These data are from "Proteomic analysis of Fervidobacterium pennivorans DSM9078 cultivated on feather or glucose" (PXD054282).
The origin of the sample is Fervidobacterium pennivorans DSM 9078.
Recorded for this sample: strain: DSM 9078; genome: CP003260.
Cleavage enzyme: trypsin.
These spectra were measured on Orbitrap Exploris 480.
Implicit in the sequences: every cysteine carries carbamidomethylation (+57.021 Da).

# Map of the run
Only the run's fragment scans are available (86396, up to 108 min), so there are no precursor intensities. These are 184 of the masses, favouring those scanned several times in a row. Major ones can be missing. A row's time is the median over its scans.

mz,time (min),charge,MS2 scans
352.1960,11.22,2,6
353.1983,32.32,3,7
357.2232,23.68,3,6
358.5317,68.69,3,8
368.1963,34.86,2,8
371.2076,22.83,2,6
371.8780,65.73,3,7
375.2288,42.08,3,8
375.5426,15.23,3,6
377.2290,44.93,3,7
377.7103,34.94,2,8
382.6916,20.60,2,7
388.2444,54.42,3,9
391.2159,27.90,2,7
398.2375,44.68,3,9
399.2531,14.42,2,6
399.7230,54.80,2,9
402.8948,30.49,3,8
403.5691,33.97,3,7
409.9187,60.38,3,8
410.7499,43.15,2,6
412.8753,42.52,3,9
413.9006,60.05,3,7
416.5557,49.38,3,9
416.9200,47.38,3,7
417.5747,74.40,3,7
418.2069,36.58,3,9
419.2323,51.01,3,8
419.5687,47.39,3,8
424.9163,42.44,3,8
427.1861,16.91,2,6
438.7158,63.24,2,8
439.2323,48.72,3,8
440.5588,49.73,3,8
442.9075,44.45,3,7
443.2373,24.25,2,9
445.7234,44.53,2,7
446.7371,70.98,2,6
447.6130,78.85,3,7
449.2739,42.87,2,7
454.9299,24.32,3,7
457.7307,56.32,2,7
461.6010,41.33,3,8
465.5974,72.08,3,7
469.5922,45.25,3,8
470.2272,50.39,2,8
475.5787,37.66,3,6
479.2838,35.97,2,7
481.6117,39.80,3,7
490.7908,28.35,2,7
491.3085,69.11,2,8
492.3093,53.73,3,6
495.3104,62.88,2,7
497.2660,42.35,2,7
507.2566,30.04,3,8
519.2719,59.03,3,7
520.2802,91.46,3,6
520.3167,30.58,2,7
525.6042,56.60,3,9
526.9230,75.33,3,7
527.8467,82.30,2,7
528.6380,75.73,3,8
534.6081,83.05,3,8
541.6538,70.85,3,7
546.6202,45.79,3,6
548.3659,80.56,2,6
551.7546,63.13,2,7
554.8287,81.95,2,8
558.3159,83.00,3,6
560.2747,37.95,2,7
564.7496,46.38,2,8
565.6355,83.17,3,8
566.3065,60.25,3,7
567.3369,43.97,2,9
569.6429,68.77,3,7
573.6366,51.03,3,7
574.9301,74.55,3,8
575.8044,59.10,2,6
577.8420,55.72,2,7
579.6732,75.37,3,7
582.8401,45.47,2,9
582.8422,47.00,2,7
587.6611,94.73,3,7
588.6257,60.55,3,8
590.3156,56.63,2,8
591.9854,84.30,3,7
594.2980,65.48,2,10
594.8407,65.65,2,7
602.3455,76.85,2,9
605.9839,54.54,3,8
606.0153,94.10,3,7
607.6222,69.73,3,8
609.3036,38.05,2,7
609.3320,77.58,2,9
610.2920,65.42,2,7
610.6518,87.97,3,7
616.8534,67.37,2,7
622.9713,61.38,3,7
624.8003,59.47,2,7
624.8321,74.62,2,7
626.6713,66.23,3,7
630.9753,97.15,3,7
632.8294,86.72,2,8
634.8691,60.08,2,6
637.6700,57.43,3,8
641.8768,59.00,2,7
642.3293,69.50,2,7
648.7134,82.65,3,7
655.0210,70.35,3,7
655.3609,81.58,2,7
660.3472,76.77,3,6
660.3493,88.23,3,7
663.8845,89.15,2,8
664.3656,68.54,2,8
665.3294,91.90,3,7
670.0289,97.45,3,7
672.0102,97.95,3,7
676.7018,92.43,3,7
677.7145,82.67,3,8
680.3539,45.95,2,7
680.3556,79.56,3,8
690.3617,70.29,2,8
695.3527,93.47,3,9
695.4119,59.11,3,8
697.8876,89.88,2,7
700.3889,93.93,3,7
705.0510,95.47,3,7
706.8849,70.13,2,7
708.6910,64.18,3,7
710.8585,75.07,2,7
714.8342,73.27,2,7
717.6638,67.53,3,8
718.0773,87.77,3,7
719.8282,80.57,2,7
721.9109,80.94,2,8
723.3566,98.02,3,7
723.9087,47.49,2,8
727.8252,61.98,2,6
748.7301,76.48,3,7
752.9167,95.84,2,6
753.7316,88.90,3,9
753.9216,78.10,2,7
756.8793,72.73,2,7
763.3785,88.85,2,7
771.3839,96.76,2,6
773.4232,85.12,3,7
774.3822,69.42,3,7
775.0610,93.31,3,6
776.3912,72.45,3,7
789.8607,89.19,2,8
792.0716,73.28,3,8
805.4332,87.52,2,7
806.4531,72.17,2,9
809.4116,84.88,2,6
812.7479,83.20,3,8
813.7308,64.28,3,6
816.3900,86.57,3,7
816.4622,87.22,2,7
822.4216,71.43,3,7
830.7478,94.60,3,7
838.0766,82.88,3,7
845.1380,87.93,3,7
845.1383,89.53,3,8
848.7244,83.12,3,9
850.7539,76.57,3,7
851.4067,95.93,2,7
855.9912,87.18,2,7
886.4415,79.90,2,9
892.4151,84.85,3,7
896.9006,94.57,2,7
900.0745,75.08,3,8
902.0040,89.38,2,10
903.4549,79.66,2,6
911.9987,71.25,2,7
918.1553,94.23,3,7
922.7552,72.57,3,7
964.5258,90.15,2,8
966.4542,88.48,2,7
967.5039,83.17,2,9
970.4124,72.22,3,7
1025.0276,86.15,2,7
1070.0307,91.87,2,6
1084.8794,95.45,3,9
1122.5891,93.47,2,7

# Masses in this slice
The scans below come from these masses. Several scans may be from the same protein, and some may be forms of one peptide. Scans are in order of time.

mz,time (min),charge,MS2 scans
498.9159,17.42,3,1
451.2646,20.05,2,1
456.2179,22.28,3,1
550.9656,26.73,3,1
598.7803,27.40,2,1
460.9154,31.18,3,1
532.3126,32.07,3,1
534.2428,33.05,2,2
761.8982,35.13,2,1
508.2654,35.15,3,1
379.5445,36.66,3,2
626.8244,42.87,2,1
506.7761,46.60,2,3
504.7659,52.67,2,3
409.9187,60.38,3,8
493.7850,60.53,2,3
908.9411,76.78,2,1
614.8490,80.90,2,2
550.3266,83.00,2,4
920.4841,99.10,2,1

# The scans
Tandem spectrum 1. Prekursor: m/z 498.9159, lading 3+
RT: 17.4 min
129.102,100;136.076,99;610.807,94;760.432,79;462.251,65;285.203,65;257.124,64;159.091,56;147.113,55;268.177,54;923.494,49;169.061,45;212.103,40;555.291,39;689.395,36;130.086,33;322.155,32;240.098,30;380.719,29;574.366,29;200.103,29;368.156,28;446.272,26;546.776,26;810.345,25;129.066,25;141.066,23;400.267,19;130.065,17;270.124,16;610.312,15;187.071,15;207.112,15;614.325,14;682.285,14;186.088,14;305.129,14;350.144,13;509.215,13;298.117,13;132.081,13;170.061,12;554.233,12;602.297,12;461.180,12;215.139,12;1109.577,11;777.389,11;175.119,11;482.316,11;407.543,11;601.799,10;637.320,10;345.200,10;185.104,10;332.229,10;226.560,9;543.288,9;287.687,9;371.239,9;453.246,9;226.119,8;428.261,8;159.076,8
Interpreted peaks: 147.113 -> y1, 332.229 -> y3, 446.272 -> y4, 574.366 -> y5, 287.687 -> y5(2+), 689.395 -> y6, 345.200 -> y6(2+), 760.432 -> y7, 380.719 -> y7(2+), 923.494 -> y8, 462.251 -> y8(2+), 1109.577 -> y9, 555.291 -> y9(2+), 187.071 -> b2, 129.102 -> y1-H2O, 130.086 -> y1-NH3, 428.261 -> y4-H2O, 453.246 -> y8-H2O(2+), 546.776 -> y9-NH3(2+), 610.312 -> y10-H2O(2+), 610.807 -> y10-NH3(2+), 169.061 -> b2-H2O, 240.098 -> b3-H2O, 368.156 -> b4-H2O, 554.233 -> b5-H2O, 159.076 -> a2, 129.066 -> internal GA, 200.103 -> internal AQ, 257.124 -> internal GAQ, 136.076 -> Imm-Y, 159.091 -> Imm-W
Likeliest peptide: EGAQWYADKNGKK
Reliability: confident

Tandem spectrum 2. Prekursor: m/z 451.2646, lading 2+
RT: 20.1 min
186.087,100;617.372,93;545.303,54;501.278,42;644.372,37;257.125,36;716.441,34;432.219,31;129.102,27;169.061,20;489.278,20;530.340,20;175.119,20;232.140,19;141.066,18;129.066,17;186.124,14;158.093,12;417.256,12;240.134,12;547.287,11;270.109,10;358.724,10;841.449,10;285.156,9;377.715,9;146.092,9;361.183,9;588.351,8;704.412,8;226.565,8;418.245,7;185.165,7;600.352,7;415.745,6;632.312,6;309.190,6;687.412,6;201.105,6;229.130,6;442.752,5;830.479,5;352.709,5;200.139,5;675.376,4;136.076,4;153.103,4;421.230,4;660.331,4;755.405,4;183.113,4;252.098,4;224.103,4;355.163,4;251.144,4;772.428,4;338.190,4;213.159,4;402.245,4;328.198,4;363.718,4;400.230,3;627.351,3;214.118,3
Interpreted peaks: 417.256 -> y3, 644.372 -> y5, 755.405 -> b6, 129.102 -> y1-H2O, 400.230 -> y3-NH3, 627.351 -> y5-NH3, 240.134 -> b2-H2O, 442.752 -> parent-NH3(2+)
Likeliest peptide: KEINNRK
Reliability: leaning
Also possible: KENINRK (doubtful)
Likely also present: AGQVLAEGR (2+), giving 129.066 -> b2, 175.119 -> y1, 232.140 -> y2, 257.125 -> b3, 361.183 -> y3, 432.219 -> y4, 545.303 -> y5, 772.428 -> y7

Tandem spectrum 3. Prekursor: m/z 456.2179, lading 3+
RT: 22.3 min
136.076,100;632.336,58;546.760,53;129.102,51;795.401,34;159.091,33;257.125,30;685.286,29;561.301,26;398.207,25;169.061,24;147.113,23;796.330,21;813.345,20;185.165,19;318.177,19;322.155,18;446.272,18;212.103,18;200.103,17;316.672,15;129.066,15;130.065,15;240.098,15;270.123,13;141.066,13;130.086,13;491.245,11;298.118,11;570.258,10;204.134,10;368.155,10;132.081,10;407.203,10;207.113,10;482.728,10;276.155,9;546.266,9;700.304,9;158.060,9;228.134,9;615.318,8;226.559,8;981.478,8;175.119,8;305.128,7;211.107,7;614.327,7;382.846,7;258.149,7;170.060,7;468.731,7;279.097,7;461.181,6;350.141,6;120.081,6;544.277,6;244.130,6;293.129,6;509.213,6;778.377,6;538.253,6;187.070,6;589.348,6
Against scan 1, this peptide measures about 128.09 Da lighter. Shared peaks include that scan's b2 and y1. Shifted by that mass: scan 1's y3 to 204.134 (y2 here), y4 to 318.177 (y3 here), y5 to 446.272 (y4 here), y6 to 561.301 (y5 here), y7 to 632.336 (y6 here).
Interpreted peaks: 147.113 -> y1, 204.134 -> y2, 318.177 -> y3, 446.272 -> y4, 561.301 -> y5, 632.336 -> y6, 316.672 -> y6(2+), 795.401 -> y7, 398.207 -> y7(2+), 981.478 -> y8, 491.245 -> y8(2+), 187.070 -> b2, 129.102 -> y1-H2O, 130.086 -> y1-NH3, 544.277 -> y5-NH3, 614.327 -> y6-H2O, 778.377 -> y7-NH3, 482.728 -> y8-NH3(2+), 546.266 -> y9-H2O(2+), 546.760 -> y9-NH3(2+), 169.061 -> b2-H2O, 240.098 -> b3-H2O, 368.155 -> b4-H2O, 129.066 -> internal GA, 200.103 -> internal AQ, 244.130 -> internal DK, 257.125 -> internal GAQ, 136.076 -> Imm-Y, 159.091 -> Imm-W
Likeliest peptide: EGAQWYADKNGK
Reliability: confident

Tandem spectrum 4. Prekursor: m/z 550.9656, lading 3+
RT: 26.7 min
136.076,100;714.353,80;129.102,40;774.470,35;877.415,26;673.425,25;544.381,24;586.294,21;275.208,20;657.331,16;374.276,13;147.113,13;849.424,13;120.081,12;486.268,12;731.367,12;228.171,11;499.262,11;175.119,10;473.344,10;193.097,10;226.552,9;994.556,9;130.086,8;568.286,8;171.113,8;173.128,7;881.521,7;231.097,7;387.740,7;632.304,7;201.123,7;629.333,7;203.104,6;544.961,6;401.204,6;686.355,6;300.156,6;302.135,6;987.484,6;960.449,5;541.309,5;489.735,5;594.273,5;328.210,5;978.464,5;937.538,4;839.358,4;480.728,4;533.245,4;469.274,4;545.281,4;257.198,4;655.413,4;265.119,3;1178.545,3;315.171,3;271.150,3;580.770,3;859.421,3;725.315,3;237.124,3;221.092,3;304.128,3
Interpreted peaks: 147.113 -> y1, 275.208 -> y2, 374.276 -> y3, 473.344 -> y4, 544.381 -> y5, 673.425 -> y6, 774.470 -> y7, 387.740 -> y7(2+), 937.538 -> y8, 469.274 -> y8(2+), 994.556 -> y9, 271.150 -> b2, 499.262 -> b4, 586.294 -> b5, 657.331 -> b6, 714.353 -> b7, 877.415 -> b8, 978.464 -> b9, 489.735 -> b9(2+), 1178.545 -> b11, 129.102 -> y1-H2O, 130.086 -> y1-NH3, 257.198 -> y2-H2O, 655.413 -> y6-H2O, 328.210 -> y6-H2O(2+), 568.286 -> b5-H2O, 960.449 -> b9-H2O, 480.728 -> b9-H2O(2+), 580.770 -> b11-H2O(2+), 629.333 -> a6, 686.355 -> a7, 849.424 -> a8, 544.961 -> parent-H2O(3+), 193.097 -> internal GY-CO, 203.104 -> internal TE-CO, 221.092 -> internal GY, 228.171 -> internal VK, 231.097 -> internal TE, 237.124 -> internal YT-CO, 265.119 -> internal YT, 300.156 -> internal EAV, 302.135 -> internal TEA, 401.204 -> internal TEAV, 136.076 -> Imm-Y
Likeliest peptide: NRLDSAGYTEAVVKK
Reliability: confident
Likely also present: LGAQVENVDR (2+), giving 171.113 -> b2, 175.119 -> y1, 632.304 -> y5, 731.367 -> y6, 859.421 -> y7, 987.484 -> y9

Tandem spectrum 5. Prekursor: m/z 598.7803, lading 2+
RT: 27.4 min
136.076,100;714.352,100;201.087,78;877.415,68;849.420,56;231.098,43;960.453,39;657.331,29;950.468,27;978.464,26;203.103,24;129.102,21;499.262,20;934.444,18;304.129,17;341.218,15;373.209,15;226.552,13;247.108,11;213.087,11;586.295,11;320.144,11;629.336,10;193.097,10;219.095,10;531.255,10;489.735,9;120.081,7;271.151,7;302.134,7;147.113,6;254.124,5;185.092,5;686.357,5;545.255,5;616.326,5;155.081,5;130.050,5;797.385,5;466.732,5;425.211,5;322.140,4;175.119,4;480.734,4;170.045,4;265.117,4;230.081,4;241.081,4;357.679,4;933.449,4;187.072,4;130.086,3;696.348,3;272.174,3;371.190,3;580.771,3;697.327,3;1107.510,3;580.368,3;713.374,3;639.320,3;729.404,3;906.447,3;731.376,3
Relative to scan 4, the neutral mass is about 454.33 Da lighter. Recurring here: scan 4's b2, b4, b5, b6, b7, b8, b9 and b9(2+). Shifted by that mass: scan 4's y6 to 219.095 (y2 here), y7 to 320.144 (y3 here).
Interpreted peaks: 219.095 -> y2, 320.144 -> y3, 271.151 -> b2, 499.262 -> b4, 586.295 -> b5, 657.331 -> b6, 714.352 -> b7, 357.679 -> b7(2+), 877.415 -> b8, 978.464 -> b9, 489.735 -> b9(2+), 1107.510 -> b10, 201.087 -> y2-H2O, 302.134 -> y3-H2O, 254.124 -> b2-NH3, 639.320 -> b6-H2O, 696.348 -> b7-H2O, 697.327 -> b7-NH3, 960.453 -> b9-H2O, 480.734 -> b9-H2O(2+), 545.255 -> b10-H2O(2+), 629.336 -> a6, 686.357 -> a7, 849.420 -> a8, 950.468 -> a9, 203.103 -> internal TE-CO, 213.087 -> internal TE-H2O, 231.098 -> internal TE, 247.108 -> internal YT-H2O, 265.117 -> internal YT, 304.129 -> internal GYT-H2O, 322.140 -> internal GYT, 136.076 -> Imm-Y
Likeliest peptide: NRLDSAGYTEA
Reliability: confident

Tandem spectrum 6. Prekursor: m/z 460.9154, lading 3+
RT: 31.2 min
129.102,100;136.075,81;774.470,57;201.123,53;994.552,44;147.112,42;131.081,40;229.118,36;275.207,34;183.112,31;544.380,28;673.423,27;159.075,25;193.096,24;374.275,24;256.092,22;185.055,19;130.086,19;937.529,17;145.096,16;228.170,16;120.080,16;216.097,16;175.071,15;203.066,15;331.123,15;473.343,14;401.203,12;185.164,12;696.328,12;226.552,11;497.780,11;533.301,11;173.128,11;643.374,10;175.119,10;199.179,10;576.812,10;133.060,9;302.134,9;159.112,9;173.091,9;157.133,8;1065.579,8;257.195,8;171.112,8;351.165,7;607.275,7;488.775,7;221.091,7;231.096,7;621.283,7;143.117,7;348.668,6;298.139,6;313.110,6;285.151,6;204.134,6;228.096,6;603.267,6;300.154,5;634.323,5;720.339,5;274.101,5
Compared with scan 4, this peptide measures about 270.15 Da lighter. Recurring here: that scan's y2, y3, y4, y5, y6, y7, y8 and y9. Moved by the same mass: that scan's b4 to 229.118 (b2 here), b8 to 607.275 (b6 here).
Interpreted peaks: 147.112 -> y1, 275.207 -> y2, 374.275 -> y3, 473.343 -> y4, 544.380 -> y5, 673.423 -> y6, 774.470 -> y7, 937.529 -> y8, 994.552 -> y9, 497.780 -> y9(2+), 533.301 -> y10(2+), 576.812 -> y11(2+), 634.323 -> y12(2+), 229.118 -> b2, 607.275 -> b6, 129.102 -> y1-H2O, 130.086 -> y1-NH3, 257.195 -> y2-H2O, 488.775 -> y9-H2O(2+), 298.139 -> b3-H2O, 201.123 -> a2, 131.081 -> internal SA-CO, 143.117 -> internal AV-CO, 159.075 -> internal SA, 171.112 -> internal AV, 175.071 -> internal DS-CO, 185.055 -> internal DS-H2O, 193.096 -> internal GY-CO, 203.066 -> internal DS, 216.097 -> internal SAG, 221.091 -> internal GY, 228.170 -> internal VK, 231.096 -> internal TE, 256.092 -> internal DSA-H2O, 274.101 -> internal DSA, 300.154 -> internal EAV, 302.134 -> internal TEA, 331.123 -> internal DSAG, 401.203 -> internal TEAV, 136.075 -> Imm-Y
Likeliest peptide: LDSAGYTEAVVKK
Reliability: confident

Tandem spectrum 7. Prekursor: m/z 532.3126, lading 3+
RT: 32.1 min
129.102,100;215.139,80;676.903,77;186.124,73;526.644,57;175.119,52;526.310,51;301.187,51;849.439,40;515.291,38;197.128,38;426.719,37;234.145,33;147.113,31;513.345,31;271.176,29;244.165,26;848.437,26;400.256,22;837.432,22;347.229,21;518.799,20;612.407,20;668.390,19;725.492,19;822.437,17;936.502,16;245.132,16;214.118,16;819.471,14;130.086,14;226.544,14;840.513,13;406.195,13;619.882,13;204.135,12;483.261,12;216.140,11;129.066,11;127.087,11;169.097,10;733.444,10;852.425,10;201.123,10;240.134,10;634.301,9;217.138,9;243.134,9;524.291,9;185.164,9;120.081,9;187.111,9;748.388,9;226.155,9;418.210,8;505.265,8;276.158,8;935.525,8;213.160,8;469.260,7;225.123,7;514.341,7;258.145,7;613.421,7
Interpreted peaks: 147.113 -> y1, 244.165 -> y2, 301.187 -> y3, 400.256 -> y4, 612.407 -> y6, 725.492 -> y7, 840.513 -> y8, 619.882 -> y11(2+), 676.903 -> y12(2+), 733.444 -> y13(2+), 243.134 -> b2, 129.102 -> y1-H2O, 130.086 -> y1-NH3, 226.155 -> y2-H2O, 668.390 -> y12-NH3(2+), 225.123 -> b2-H2O, 852.425 -> b7-H2O, 426.719 -> b7-H2O(2+), 483.261 -> b8-H2O(2+), 215.139 -> a2, 526.310 -> parent-H2O(3+), 185.164 -> internal LV-CO, 213.160 -> internal LV, 526.644 -> parent-H2O(3+)+i
Likeliest peptide: EINNRKDLVLVGPK
Reliability: confident

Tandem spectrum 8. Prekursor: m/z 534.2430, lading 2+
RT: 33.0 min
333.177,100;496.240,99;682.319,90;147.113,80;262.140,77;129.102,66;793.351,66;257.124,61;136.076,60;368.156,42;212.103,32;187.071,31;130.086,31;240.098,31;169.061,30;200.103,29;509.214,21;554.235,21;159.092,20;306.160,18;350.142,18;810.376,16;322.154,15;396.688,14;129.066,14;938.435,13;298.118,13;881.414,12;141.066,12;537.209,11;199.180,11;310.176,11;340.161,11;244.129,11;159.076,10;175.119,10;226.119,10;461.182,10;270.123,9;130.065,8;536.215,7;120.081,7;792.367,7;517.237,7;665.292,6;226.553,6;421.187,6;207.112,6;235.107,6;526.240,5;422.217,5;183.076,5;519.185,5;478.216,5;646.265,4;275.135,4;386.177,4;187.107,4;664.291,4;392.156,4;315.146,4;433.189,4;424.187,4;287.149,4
Relative to scan 3, the neutral mass is about 299.16 Da lighter. Recurring here: that scan's b2 and y1. Shifted by that mass: scan 3's y5 to 262.140 (y2 here), y6 to 333.177 (y3 here), y7 to 496.240 (y4 here), y8 to 682.319 (y5 here).
Interpreted peaks: 147.113 -> y1, 262.140 -> y2, 333.177 -> y3, 496.240 -> y4, 682.319 -> y5, 810.376 -> y6, 881.414 -> y7, 938.435 -> y8, 187.071 -> b2, 129.102 -> y1-H2O, 130.086 -> y1-NH3, 244.129 -> y2-H2O, 665.292 -> y5-NH3, 792.367 -> y6-H2O, 793.351 -> y6-NH3, 396.688 -> y6-H2O(2+), 169.061 -> b2-H2O, 240.098 -> b3-H2O, 368.156 -> b4-H2O, 554.235 -> b5-H2O, 159.076 -> a2, 129.066 -> internal GA, 200.103 -> internal AQ, 207.112 -> internal YA-CO, 235.107 -> internal YA, 257.124 -> internal GAQ, 287.149 -> internal QW-CO, 315.146 -> internal QW, 421.187 -> internal WYA, 536.215 -> internal WYAD, 136.076 -> Imm-Y, 159.092 -> Imm-W
Likeliest peptide: EGAQWYADK
Reliability: confident

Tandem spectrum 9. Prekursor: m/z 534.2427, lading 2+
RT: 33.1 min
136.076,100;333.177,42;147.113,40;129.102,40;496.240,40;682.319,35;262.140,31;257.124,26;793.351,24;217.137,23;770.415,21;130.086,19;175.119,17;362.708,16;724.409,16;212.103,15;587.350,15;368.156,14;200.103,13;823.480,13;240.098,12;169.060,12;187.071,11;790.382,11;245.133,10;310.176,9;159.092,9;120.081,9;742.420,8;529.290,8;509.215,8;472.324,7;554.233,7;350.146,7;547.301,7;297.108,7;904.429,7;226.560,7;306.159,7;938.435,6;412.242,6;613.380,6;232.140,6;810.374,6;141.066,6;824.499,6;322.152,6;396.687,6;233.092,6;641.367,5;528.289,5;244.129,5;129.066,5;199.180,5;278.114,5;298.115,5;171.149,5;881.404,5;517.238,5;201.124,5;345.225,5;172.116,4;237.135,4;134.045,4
Same precursor as scan 8 and at about the same time. The peaks in common include scan 8's b2, y1, y2, y3, y4, y5, y6 and y8.
Interpreted peaks: 147.113 -> y1, 262.140 -> y2, 333.177 -> y3, 496.240 -> y4, 682.319 -> y5, 810.374 -> y6, 938.435 -> y8, 187.071 -> b2, 129.102 -> y1-H2O, 130.086 -> y1-NH3, 244.129 -> y2-H2O, 793.351 -> y6-NH3, 396.687 -> y6-H2O(2+), 169.060 -> b2-H2O, 240.098 -> b3-H2O, 368.156 -> b4-H2O, 554.233 -> b5-H2O, 129.066 -> internal GA, 200.103 -> internal AQ, 257.124 -> internal GAQ, 136.076 -> Imm-Y, 159.092 -> Imm-W
Likeliest peptide: EGAQWYADK
Reliability: confident

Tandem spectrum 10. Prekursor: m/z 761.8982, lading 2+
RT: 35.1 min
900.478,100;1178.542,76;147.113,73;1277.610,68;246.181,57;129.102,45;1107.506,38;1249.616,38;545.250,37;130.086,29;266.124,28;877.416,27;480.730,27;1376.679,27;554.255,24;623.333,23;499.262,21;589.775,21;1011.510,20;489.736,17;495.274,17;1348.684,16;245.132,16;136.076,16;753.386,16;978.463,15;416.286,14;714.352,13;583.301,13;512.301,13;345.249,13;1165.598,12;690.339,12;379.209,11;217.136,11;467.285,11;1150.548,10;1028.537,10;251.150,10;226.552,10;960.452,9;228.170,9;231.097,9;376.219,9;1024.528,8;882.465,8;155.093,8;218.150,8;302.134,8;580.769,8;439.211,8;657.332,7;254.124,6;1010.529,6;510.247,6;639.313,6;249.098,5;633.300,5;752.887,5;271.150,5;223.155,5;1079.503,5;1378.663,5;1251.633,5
Relative to scan 4, the neutral mass is about 128.09 Da lighter. Shared peaks include that scan's b4, b6, b7, b8, b9, b9(2+), b11 and y1. Shifted by that mass: that scan's y3 to 246.181 (y2 here), y4 to 345.249 (y3 here), y5 to 416.286 (y4 here).
Interpreted peaks: 147.113 -> y1, 246.181 -> y2, 345.249 -> y3, 416.286 -> y4, 1024.528 -> y10, 271.150 -> b2, 499.262 -> b4, 657.332 -> b6, 714.352 -> b7, 877.416 -> b8, 439.211 -> b8(2+), 978.463 -> b9, 489.736 -> b9(2+), 1107.506 -> b10, 554.255 -> b10(2+), 1178.542 -> b11, 589.775 -> b11(2+), 1277.610 -> b12, 639.313 -> b12(2+), 1376.679 -> b13, 129.102 -> y1-H2O, 130.086 -> y1-NH3, 228.170 -> y2-H2O, 254.124 -> b2-NH3, 960.452 -> b9-H2O, 480.730 -> b9-H2O(2+), 545.250 -> b10-H2O(2+), 580.769 -> b11-H2O(2+), 1079.503 -> a10, 1150.548 -> a11, 1249.616 -> a12, 1348.684 -> a13, 752.887 -> parent-H2O(2+), 753.386 -> parent-NH3(2+), 231.097 -> internal TE, 302.134 -> internal TEA, 136.076 -> Imm-Y
Likeliest peptide: NRLDSAGYTEAVVK
Reliability: confident
Likely also present: IMIHQPLGGAEGTAK (2+), giving 218.150 -> y2, 245.132 -> b2, 376.219 -> y4, 495.274 -> b4, 623.333 -> b5, 690.339 -> y8, 900.478 -> y10, 1028.537 -> y11, 1165.598 -> y12

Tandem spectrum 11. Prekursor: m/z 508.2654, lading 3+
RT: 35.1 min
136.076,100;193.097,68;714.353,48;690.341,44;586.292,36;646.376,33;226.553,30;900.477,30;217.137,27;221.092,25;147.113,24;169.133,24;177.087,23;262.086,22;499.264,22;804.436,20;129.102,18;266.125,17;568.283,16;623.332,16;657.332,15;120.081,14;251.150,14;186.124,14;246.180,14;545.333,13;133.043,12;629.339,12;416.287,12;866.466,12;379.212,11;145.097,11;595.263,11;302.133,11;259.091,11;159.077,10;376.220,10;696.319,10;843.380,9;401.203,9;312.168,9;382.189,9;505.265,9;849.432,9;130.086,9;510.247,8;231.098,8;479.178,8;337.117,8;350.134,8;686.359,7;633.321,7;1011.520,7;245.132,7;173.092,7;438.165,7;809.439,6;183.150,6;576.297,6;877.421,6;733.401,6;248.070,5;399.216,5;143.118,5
Same neutral mass as scan 10, in a different charge state and at about the same time. Recurring here: that scan's b4, b6, b7, b8, y1, y2 and y4.
Interpreted peaks: 147.113 -> y1, 246.180 -> y2, 416.287 -> y4, 545.333 -> y5, 646.376 -> y6, 809.439 -> y7, 866.466 -> y8, 499.264 -> b4, 586.292 -> b5, 657.332 -> b6, 714.353 -> b7, 877.421 -> b8, 129.102 -> y1-H2O, 130.086 -> y1-NH3, 629.339 -> y6-NH3, 849.432 -> y8-NH3, 568.283 -> b5-H2O, 686.359 -> a7, 302.133 -> internal TEA, 401.203 -> internal TEAV, 136.076 -> Imm-Y
Likeliest peptide: NRLDSAGYTEAVVK
Reliability: confident
Likely also present: GYEEVTCSA (2+), giving 177.087 -> y2, 221.092 -> b2, 337.117 -> y3, 350.134 -> b3, 438.165 -> y4, 479.178 -> b4

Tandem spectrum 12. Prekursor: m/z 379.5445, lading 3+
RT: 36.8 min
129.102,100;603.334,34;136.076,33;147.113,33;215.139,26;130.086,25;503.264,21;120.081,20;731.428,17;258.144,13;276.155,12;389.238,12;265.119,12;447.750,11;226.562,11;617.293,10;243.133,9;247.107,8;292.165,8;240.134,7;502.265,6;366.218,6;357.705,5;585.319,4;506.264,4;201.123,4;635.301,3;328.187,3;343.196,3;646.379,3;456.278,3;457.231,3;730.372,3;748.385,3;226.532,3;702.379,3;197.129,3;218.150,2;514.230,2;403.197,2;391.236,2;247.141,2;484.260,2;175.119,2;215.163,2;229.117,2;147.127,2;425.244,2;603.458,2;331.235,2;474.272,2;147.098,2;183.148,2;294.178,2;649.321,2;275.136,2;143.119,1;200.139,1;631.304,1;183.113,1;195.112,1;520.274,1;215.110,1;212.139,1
Interpreted peaks: 147.113 -> y1, 276.155 -> y2, 389.238 -> y3, 603.334 -> y5, 731.428 -> y6, 366.218 -> y6(2+), 447.750 -> y7(2+), 243.133 -> b2, 748.385 -> b6, 129.102 -> y1-H2O, 130.086 -> y1-NH3, 258.144 -> y2-H2O, 585.319 -> y5-H2O, 357.705 -> y6-NH3(2+), 503.264 -> y8-H2O(2+), 730.372 -> b6-H2O, 215.139 -> a2, 201.123 -> internal DI-CO, 229.117 -> internal DI, 292.165 -> internal YK, 328.187 -> internal VDI, 343.196 -> internal KVD, 391.236 -> internal YKV, 456.278 -> internal KVDI, 457.231 -> internal VDIE, 520.274 -> internal EYKV, 136.076 -> Imm-Y
Likeliest peptide: LEYKVDIEK
Reliability: fairly confident

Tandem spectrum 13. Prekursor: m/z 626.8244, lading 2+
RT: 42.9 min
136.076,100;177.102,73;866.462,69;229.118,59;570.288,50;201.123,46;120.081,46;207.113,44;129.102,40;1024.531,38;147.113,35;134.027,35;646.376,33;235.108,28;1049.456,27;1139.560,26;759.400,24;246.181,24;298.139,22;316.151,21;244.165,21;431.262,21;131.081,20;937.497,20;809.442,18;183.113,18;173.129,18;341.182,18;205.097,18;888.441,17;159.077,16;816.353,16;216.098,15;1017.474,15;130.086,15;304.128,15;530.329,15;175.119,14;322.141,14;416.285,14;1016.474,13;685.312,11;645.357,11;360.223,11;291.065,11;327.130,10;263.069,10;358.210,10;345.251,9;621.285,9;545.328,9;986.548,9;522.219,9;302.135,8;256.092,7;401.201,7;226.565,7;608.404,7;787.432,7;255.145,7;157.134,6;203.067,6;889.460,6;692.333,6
Compared with scan 6, the neutral mass is about 128.09 Da lighter. Recurring here: that scan's b2 and y1. Moved by the same mass: that scan's y3 to 246.181 (y2 here), y4 to 345.251 (y3 here), y5 to 416.285 (y4 here), y6 to 545.328 (y5 here), y7 to 646.376 (y6 here).
Interpreted peaks: 147.113 -> y1, 246.181 -> y2, 345.251 -> y3, 416.285 -> y4, 545.328 -> y5, 646.376 -> y6, 809.442 -> y7, 866.462 -> y8, 937.497 -> y9, 1024.531 -> y10, 1139.560 -> y11, 570.288 -> y11(2+), 229.118 -> b2, 316.151 -> b3, 129.102 -> y1-H2O, 130.086 -> y1-NH3, 298.139 -> b3-H2O, 201.123 -> a2, 131.081 -> internal SA-CO, 159.077 -> internal SA, 203.067 -> internal DS, 216.098 -> internal SAG, 302.135 -> internal TEA, 304.128 -> internal GYT-H2O, 322.141 -> internal GYT, 401.201 -> internal TEAV, 136.076 -> Imm-Y
Likeliest peptide: LDSAGYTEAVVK
Reliability: confident

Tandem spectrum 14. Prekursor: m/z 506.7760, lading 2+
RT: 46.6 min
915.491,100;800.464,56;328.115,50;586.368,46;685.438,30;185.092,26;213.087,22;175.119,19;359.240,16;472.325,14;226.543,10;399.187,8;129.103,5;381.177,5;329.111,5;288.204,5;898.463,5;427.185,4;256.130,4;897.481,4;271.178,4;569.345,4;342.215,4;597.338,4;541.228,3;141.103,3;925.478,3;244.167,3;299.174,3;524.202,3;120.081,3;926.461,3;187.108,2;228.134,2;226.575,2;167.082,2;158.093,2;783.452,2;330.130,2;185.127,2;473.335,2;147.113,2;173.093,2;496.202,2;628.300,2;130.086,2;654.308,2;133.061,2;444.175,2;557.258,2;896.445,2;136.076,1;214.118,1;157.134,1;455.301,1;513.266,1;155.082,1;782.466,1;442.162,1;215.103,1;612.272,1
Interpreted peaks: 175.119 -> y1, 288.204 -> y2, 359.240 -> y3, 472.325 -> y4, 586.368 -> y5, 685.438 -> y6, 800.464 -> y7, 915.491 -> y8, 213.087 -> b2, 328.115 -> b3, 427.185 -> b4, 541.228 -> b5, 654.308 -> b6, 158.093 -> y1-NH3, 271.178 -> y2-NH3, 342.215 -> y3-NH3, 455.301 -> y4-NH3, 569.345 -> y5-NH3, 897.481 -> y8-H2O, 898.463 -> y8-NH3, 524.202 -> b5-NH3, 185.092 -> a2, 399.187 -> a4, 157.134 -> internal LA-CO, 185.127 -> internal LA, 187.108 -> internal DV-CO, 214.118 -> internal VN, 215.103 -> internal DV, 228.134 -> internal NL, 299.174 -> internal NLA, 330.130 -> internal DDV, 444.175 -> internal DDVN
Likeliest peptide: PDDVNLALR
Reliability: confident

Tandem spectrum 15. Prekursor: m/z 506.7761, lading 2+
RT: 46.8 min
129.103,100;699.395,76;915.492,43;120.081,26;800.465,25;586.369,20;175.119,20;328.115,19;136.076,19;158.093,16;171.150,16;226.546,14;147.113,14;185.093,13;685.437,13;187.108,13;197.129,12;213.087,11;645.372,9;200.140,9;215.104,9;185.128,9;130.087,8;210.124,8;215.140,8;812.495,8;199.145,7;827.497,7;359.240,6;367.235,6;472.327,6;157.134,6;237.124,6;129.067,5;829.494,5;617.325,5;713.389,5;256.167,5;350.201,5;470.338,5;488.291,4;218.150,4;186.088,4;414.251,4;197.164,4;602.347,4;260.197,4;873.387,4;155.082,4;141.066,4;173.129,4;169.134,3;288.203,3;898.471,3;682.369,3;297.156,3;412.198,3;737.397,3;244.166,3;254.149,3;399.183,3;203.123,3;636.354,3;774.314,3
The same precursor as scan 14 and at about the same time. Shared peaks include that scan's y1, y2, y3, y4, y5, y6, y7 and y8.
Interpreted peaks: 175.119 -> y1, 288.203 -> y2, 359.240 -> y3, 472.327 -> y4, 586.369 -> y5, 685.437 -> y6, 800.465 -> y7, 915.492 -> y8, 213.087 -> b2, 328.115 -> b3, 158.093 -> y1-NH3, 898.471 -> y8-NH3, 185.093 -> a2
Likeliest peptide: PDDVNLALR
Reliability: confident

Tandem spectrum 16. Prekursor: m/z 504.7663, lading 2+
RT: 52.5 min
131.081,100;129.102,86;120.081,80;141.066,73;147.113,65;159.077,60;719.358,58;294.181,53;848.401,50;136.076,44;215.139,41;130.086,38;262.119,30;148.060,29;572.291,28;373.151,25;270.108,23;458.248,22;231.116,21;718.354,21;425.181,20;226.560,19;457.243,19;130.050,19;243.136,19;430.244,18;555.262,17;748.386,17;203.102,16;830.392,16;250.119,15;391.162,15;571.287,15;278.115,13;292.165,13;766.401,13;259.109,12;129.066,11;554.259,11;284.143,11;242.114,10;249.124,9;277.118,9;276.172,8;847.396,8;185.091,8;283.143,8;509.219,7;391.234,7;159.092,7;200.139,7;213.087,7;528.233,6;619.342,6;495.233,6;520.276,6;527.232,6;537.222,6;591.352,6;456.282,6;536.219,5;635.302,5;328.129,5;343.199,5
Interpreted peaks: 148.060 -> y1, 766.401 -> y6, 243.136 -> b2, 748.386 -> b6, 130.050 -> y1-H2O, 215.139 -> a2, 136.076 -> Imm-Y
Likeliest peptide: LEYKVDIE
Reliability: doubtful

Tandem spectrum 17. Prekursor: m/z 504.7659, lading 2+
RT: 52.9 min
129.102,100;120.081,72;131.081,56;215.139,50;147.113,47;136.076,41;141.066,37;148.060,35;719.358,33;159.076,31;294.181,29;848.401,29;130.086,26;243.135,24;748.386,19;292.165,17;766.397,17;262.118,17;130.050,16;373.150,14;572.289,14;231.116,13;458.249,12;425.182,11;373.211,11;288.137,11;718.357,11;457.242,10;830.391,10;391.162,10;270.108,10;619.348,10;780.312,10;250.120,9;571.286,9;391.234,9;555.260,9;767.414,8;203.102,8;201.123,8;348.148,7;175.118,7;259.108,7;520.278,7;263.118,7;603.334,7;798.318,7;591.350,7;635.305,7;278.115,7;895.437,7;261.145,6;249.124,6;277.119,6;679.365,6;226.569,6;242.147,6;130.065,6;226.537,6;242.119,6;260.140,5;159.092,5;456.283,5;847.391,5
Relative to scan 12, this peptide measures about 128.09 Da lighter. Recurring here: scan 12's b2 and b6. Moved by the same mass: scan 12's y2 to 148.060 (y1 here), y3 to 261.145 (y2 here), y6 to 603.334 (y5 here).
Interpreted peaks: 148.060 -> y1, 261.145 -> y2, 603.334 -> y5, 766.397 -> y6, 895.437 -> y7, 243.135 -> b2, 748.386 -> b6, 130.050 -> y1-H2O, 215.139 -> a2, 391.234 -> internal YKV, 456.283 -> internal KVDI, 520.278 -> internal EYKV, 136.076 -> Imm-Y
Likeliest peptide: LEYKVDIE
Reliability: confident

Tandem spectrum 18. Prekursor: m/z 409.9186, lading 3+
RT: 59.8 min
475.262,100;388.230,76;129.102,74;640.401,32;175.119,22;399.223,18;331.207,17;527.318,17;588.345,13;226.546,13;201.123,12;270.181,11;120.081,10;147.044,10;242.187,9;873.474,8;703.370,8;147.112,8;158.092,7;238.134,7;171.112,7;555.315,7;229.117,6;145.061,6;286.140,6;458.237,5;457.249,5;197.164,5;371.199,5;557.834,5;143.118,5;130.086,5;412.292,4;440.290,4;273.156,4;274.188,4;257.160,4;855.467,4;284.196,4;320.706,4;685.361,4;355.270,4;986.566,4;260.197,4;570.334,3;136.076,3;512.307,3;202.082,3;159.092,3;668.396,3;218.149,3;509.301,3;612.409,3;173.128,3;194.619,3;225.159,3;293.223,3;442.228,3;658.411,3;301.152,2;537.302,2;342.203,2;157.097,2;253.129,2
Interpreted peaks: 175.119 -> y1, 274.188 -> y2, 331.207 -> y3, 388.230 -> y4, 194.619 -> y4(2+), 475.262 -> y5, 238.134 -> y5(2+), 588.345 -> y6, 703.370 -> y7, 873.474 -> y9, 986.566 -> y10, 557.834 -> y11(2+), 242.187 -> b2, 355.270 -> b3, 412.292 -> b4, 640.401 -> b6, 320.706 -> b6(2+), 527.318 -> b11(2+), 158.092 -> y1-NH3, 257.160 -> y2-NH3, 371.199 -> y4-NH3, 457.249 -> y5-H2O, 458.237 -> y5-NH3, 570.334 -> y6-H2O, 685.361 -> y7-H2O, 855.467 -> y9-H2O, 225.159 -> b2-NH3, 612.409 -> a6, 129.102 -> internal GV-CO, 143.118 -> internal LG-CO, 145.061 -> internal SG, 157.097 -> internal GV, 171.112 -> internal LG, 173.128 -> internal LS-CO, 201.123 -> internal LS, 202.082 -> internal SGG, 229.117 -> internal LD, 284.196 -> internal LGL, 286.140 -> internal GLD, 301.152 -> internal SGGV, 342.203 -> internal LDL, 399.223 -> internal LGLD
Likeliest peptide: IKLGLDLSGGVR
Reliability: confident

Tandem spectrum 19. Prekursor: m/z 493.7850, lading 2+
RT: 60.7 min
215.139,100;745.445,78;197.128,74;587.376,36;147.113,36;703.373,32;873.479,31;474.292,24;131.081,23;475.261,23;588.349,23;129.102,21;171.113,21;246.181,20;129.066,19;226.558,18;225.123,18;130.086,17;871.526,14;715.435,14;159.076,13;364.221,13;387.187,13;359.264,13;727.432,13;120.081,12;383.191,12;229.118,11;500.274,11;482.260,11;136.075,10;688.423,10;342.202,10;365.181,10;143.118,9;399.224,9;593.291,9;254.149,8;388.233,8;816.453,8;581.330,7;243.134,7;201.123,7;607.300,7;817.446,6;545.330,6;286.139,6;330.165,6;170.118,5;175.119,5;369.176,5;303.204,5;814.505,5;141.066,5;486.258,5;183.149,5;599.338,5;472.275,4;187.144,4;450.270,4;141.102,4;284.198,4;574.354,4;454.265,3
Compared with scan 18, the neutral mass is about 241.18 Da lighter. The peaks in common include that scan's y1, y4, y5, y6, y7 and y9. Shifted by that mass: that scan's b4 to 171.113 (b2 here), b6 to 399.224 (b4 here).
Interpreted peaks: 175.119 -> y1, 388.233 -> y4, 475.261 -> y5, 588.349 -> y6, 703.373 -> y7, 816.453 -> y8, 873.479 -> y9, 171.113 -> b2, 284.198 -> b3, 399.224 -> b4, 599.338 -> b6, 581.330 -> b6-H2O, 143.118 -> a2
Likeliest peptide: LGLDLSGGVR
Reliability: confident
Likely also present: EIGTLDLVK (2+), giving 147.113 -> y1, 243.134 -> b2, 246.181 -> y2, 359.264 -> y3, 474.292 -> y4, 587.376 -> y5, 688.423 -> y6, 745.445 -> y7

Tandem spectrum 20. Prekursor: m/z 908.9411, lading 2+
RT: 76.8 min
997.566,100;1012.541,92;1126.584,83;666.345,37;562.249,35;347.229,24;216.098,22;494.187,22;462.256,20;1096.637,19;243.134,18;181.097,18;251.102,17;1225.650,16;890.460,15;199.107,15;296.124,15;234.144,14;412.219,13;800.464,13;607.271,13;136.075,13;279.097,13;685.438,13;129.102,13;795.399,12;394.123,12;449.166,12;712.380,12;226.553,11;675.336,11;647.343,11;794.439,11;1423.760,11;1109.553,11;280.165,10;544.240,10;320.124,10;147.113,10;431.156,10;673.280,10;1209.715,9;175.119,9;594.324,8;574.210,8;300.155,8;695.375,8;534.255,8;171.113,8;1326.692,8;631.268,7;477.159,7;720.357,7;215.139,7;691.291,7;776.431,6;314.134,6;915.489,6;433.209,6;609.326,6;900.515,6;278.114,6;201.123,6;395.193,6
Compared with scan 15, the neutral mass is about 804.33 Da heavier. Recurring here: that scan's y1, y6, y7 and y8.
Interpreted peaks: 175.119 -> y1, 685.438 -> y6, 800.464 -> y7, 915.489 -> y8, 1012.541 -> y9, 1126.584 -> y10, 1225.650 -> y11, 1326.692 -> y12, 1423.760 -> y13, 712.380 -> y13(2+), 279.097 -> b2, 394.123 -> b3, 691.291 -> b6, 1109.553 -> y10-NH3, 574.210 -> b5-H2O, 673.280 -> b6-H2O, 251.102 -> a2, 296.124 -> internal DPT-H2O, 314.134 -> internal DPT, 412.219 -> internal PTVN, 136.075 -> Imm-Y
Likeliest peptide: DYDPTVNPDDVNLALR
Reliability: confident

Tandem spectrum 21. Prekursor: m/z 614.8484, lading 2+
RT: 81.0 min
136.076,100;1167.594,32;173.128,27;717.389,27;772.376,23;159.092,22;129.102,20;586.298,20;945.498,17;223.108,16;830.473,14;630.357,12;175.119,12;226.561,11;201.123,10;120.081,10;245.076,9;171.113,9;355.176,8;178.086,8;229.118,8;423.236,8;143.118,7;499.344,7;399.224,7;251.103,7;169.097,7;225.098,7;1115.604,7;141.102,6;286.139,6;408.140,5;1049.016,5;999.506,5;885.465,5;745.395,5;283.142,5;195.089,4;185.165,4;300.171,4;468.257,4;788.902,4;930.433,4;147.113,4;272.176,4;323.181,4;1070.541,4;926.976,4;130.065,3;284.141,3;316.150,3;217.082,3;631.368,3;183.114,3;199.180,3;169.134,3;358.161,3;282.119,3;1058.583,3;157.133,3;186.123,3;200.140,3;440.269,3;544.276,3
Relative to scan 19, this peptide measures about 242.13 Da heavier. Recurring here: that scan's b2 and b4. Moved by the same mass: scan 19's y4 to 630.357 (y6 here), y5 to 717.389 (y7 here), y6 to 830.473 (y8 here), y7 to 945.498 (y9 here), y8 to 1058.583 (y10 here).
Interpreted peaks: 630.357 -> y6, 717.389 -> y7, 830.473 -> y8, 945.498 -> y9, 1058.583 -> y10, 1115.604 -> y11, 171.113 -> b2, 399.224 -> b4, 143.118 -> a2
Likeliest peptide: LGLDLSGGVRLE
Reliability: confident

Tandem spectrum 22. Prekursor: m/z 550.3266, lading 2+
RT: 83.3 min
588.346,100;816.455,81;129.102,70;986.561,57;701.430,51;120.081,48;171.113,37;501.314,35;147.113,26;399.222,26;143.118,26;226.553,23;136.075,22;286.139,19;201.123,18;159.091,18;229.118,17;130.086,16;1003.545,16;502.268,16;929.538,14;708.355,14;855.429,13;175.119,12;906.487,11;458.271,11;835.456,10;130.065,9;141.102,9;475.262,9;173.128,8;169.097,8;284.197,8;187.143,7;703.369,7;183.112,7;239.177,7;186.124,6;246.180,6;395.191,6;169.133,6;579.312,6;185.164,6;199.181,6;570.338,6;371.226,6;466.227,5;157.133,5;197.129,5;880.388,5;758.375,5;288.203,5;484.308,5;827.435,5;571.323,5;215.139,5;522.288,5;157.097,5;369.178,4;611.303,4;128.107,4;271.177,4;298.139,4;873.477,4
Compared with scan 19, the neutral mass is about 113.08 Da heavier. Shared peaks include scan 19's b2, b3 and b4. Shifted by that mass: scan 19's y1 to 288.203 (y2 here), y4 to 501.314 (y5 here), y5 to 588.346 (y6 here), y6 to 701.430 (y7 here), y7 to 816.455 (y8 here).
Interpreted peaks: 288.203 -> y2, 501.314 -> y5, 588.346 -> y6, 701.430 -> y7, 816.455 -> y8, 929.538 -> y9, 986.561 -> y10, 171.113 -> b2, 284.197 -> b3, 399.222 -> b4, 271.177 -> y2-NH3, 570.338 -> y6-H2O, 571.323 -> y6-NH3, 143.118 -> a2, 371.226 -> a4, 129.102 -> internal GV-CO, 157.097 -> internal GV, 173.128 -> internal LS-CO, 183.112 -> internal LS-H2O, 201.123 -> internal LS, 229.118 -> internal LD, 286.139 -> internal GLD
Likeliest peptide: LGLDLSGGVRL
Reliability: confident

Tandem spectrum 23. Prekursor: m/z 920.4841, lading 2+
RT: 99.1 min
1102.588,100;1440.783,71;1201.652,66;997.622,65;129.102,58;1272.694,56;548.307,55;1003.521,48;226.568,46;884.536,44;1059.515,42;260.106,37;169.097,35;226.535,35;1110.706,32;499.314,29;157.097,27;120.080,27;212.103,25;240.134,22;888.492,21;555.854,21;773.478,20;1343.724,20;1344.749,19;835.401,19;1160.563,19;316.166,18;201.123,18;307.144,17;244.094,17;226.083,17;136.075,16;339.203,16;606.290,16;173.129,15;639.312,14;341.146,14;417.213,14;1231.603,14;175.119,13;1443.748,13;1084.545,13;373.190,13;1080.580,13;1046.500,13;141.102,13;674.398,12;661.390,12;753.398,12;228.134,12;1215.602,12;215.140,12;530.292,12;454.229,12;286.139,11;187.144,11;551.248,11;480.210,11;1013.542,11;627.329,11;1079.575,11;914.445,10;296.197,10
Interpreted peaks: 175.119 -> y1, 674.398 -> y5, 888.492 -> y7, 1003.521 -> y8, 1102.588 -> y9, 1201.652 -> y10, 1272.694 -> y11, 1343.724 -> y12, 1440.783 -> y13, 157.097 -> b2, 286.139 -> b3, 639.312 -> b7, 480.210 -> b5-NH3, 551.248 -> b6-NH3, 129.102 -> a2, 240.134 -> internal PAA, 339.203 -> internal PAAV, 341.146 -> internal ENP
Likeliest peptide: GVENPAAVVDDVWTVLR
Reliability: confident

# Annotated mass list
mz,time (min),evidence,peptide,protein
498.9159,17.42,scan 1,EGAQWYADKNGKK,secD
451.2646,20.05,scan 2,KEINNRK (uncertain),"secD, if the peptide is right"
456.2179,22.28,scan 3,EGAQWYADKNGK,secD
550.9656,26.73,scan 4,NRLDSAGYTEAVVKK,secD
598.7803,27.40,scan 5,NRLDSAGYTEA,secD
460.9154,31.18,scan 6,LDSAGYTEAVVKK,secD
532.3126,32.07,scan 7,EINNRKDLVLVGPK,secD
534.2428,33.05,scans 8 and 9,EGAQWYADK,secD
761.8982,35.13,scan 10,NRLDSAGYTEAVVK,secD
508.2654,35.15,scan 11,NRLDSAGYTEAVVK,secD
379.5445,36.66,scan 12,LEYKVDIEK,secD
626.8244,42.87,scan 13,LDSAGYTEAVVK,secD
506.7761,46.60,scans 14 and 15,PDDVNLALR,secD
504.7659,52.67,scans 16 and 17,LEYKVDIE,secD
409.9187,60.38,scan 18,IKLGLDLSGGVR,secD
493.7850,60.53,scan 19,LGLDLSGGVR,secD
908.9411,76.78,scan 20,DYDPTVNPDDVNLALR,secD
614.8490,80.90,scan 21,LGLDLSGGVRLE,secD
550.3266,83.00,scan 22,LGLDLSGGVRL,secD
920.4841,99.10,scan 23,GVENPAAVVDDVWTVLR,secD

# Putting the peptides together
- Scans 1, 3, 4, 5, 6, 7, 8, 9, 10, 11, 12, 13, 14, 15, 17, 18, 19, 20, 21, 22 and 23: 18 peptides of Protein translocase subunit SecD (secD, H9UE72). These scans cover residues 40-92, 134-162 and 169-182 of its 474 residues. Scans 2 and 16 may belong here too.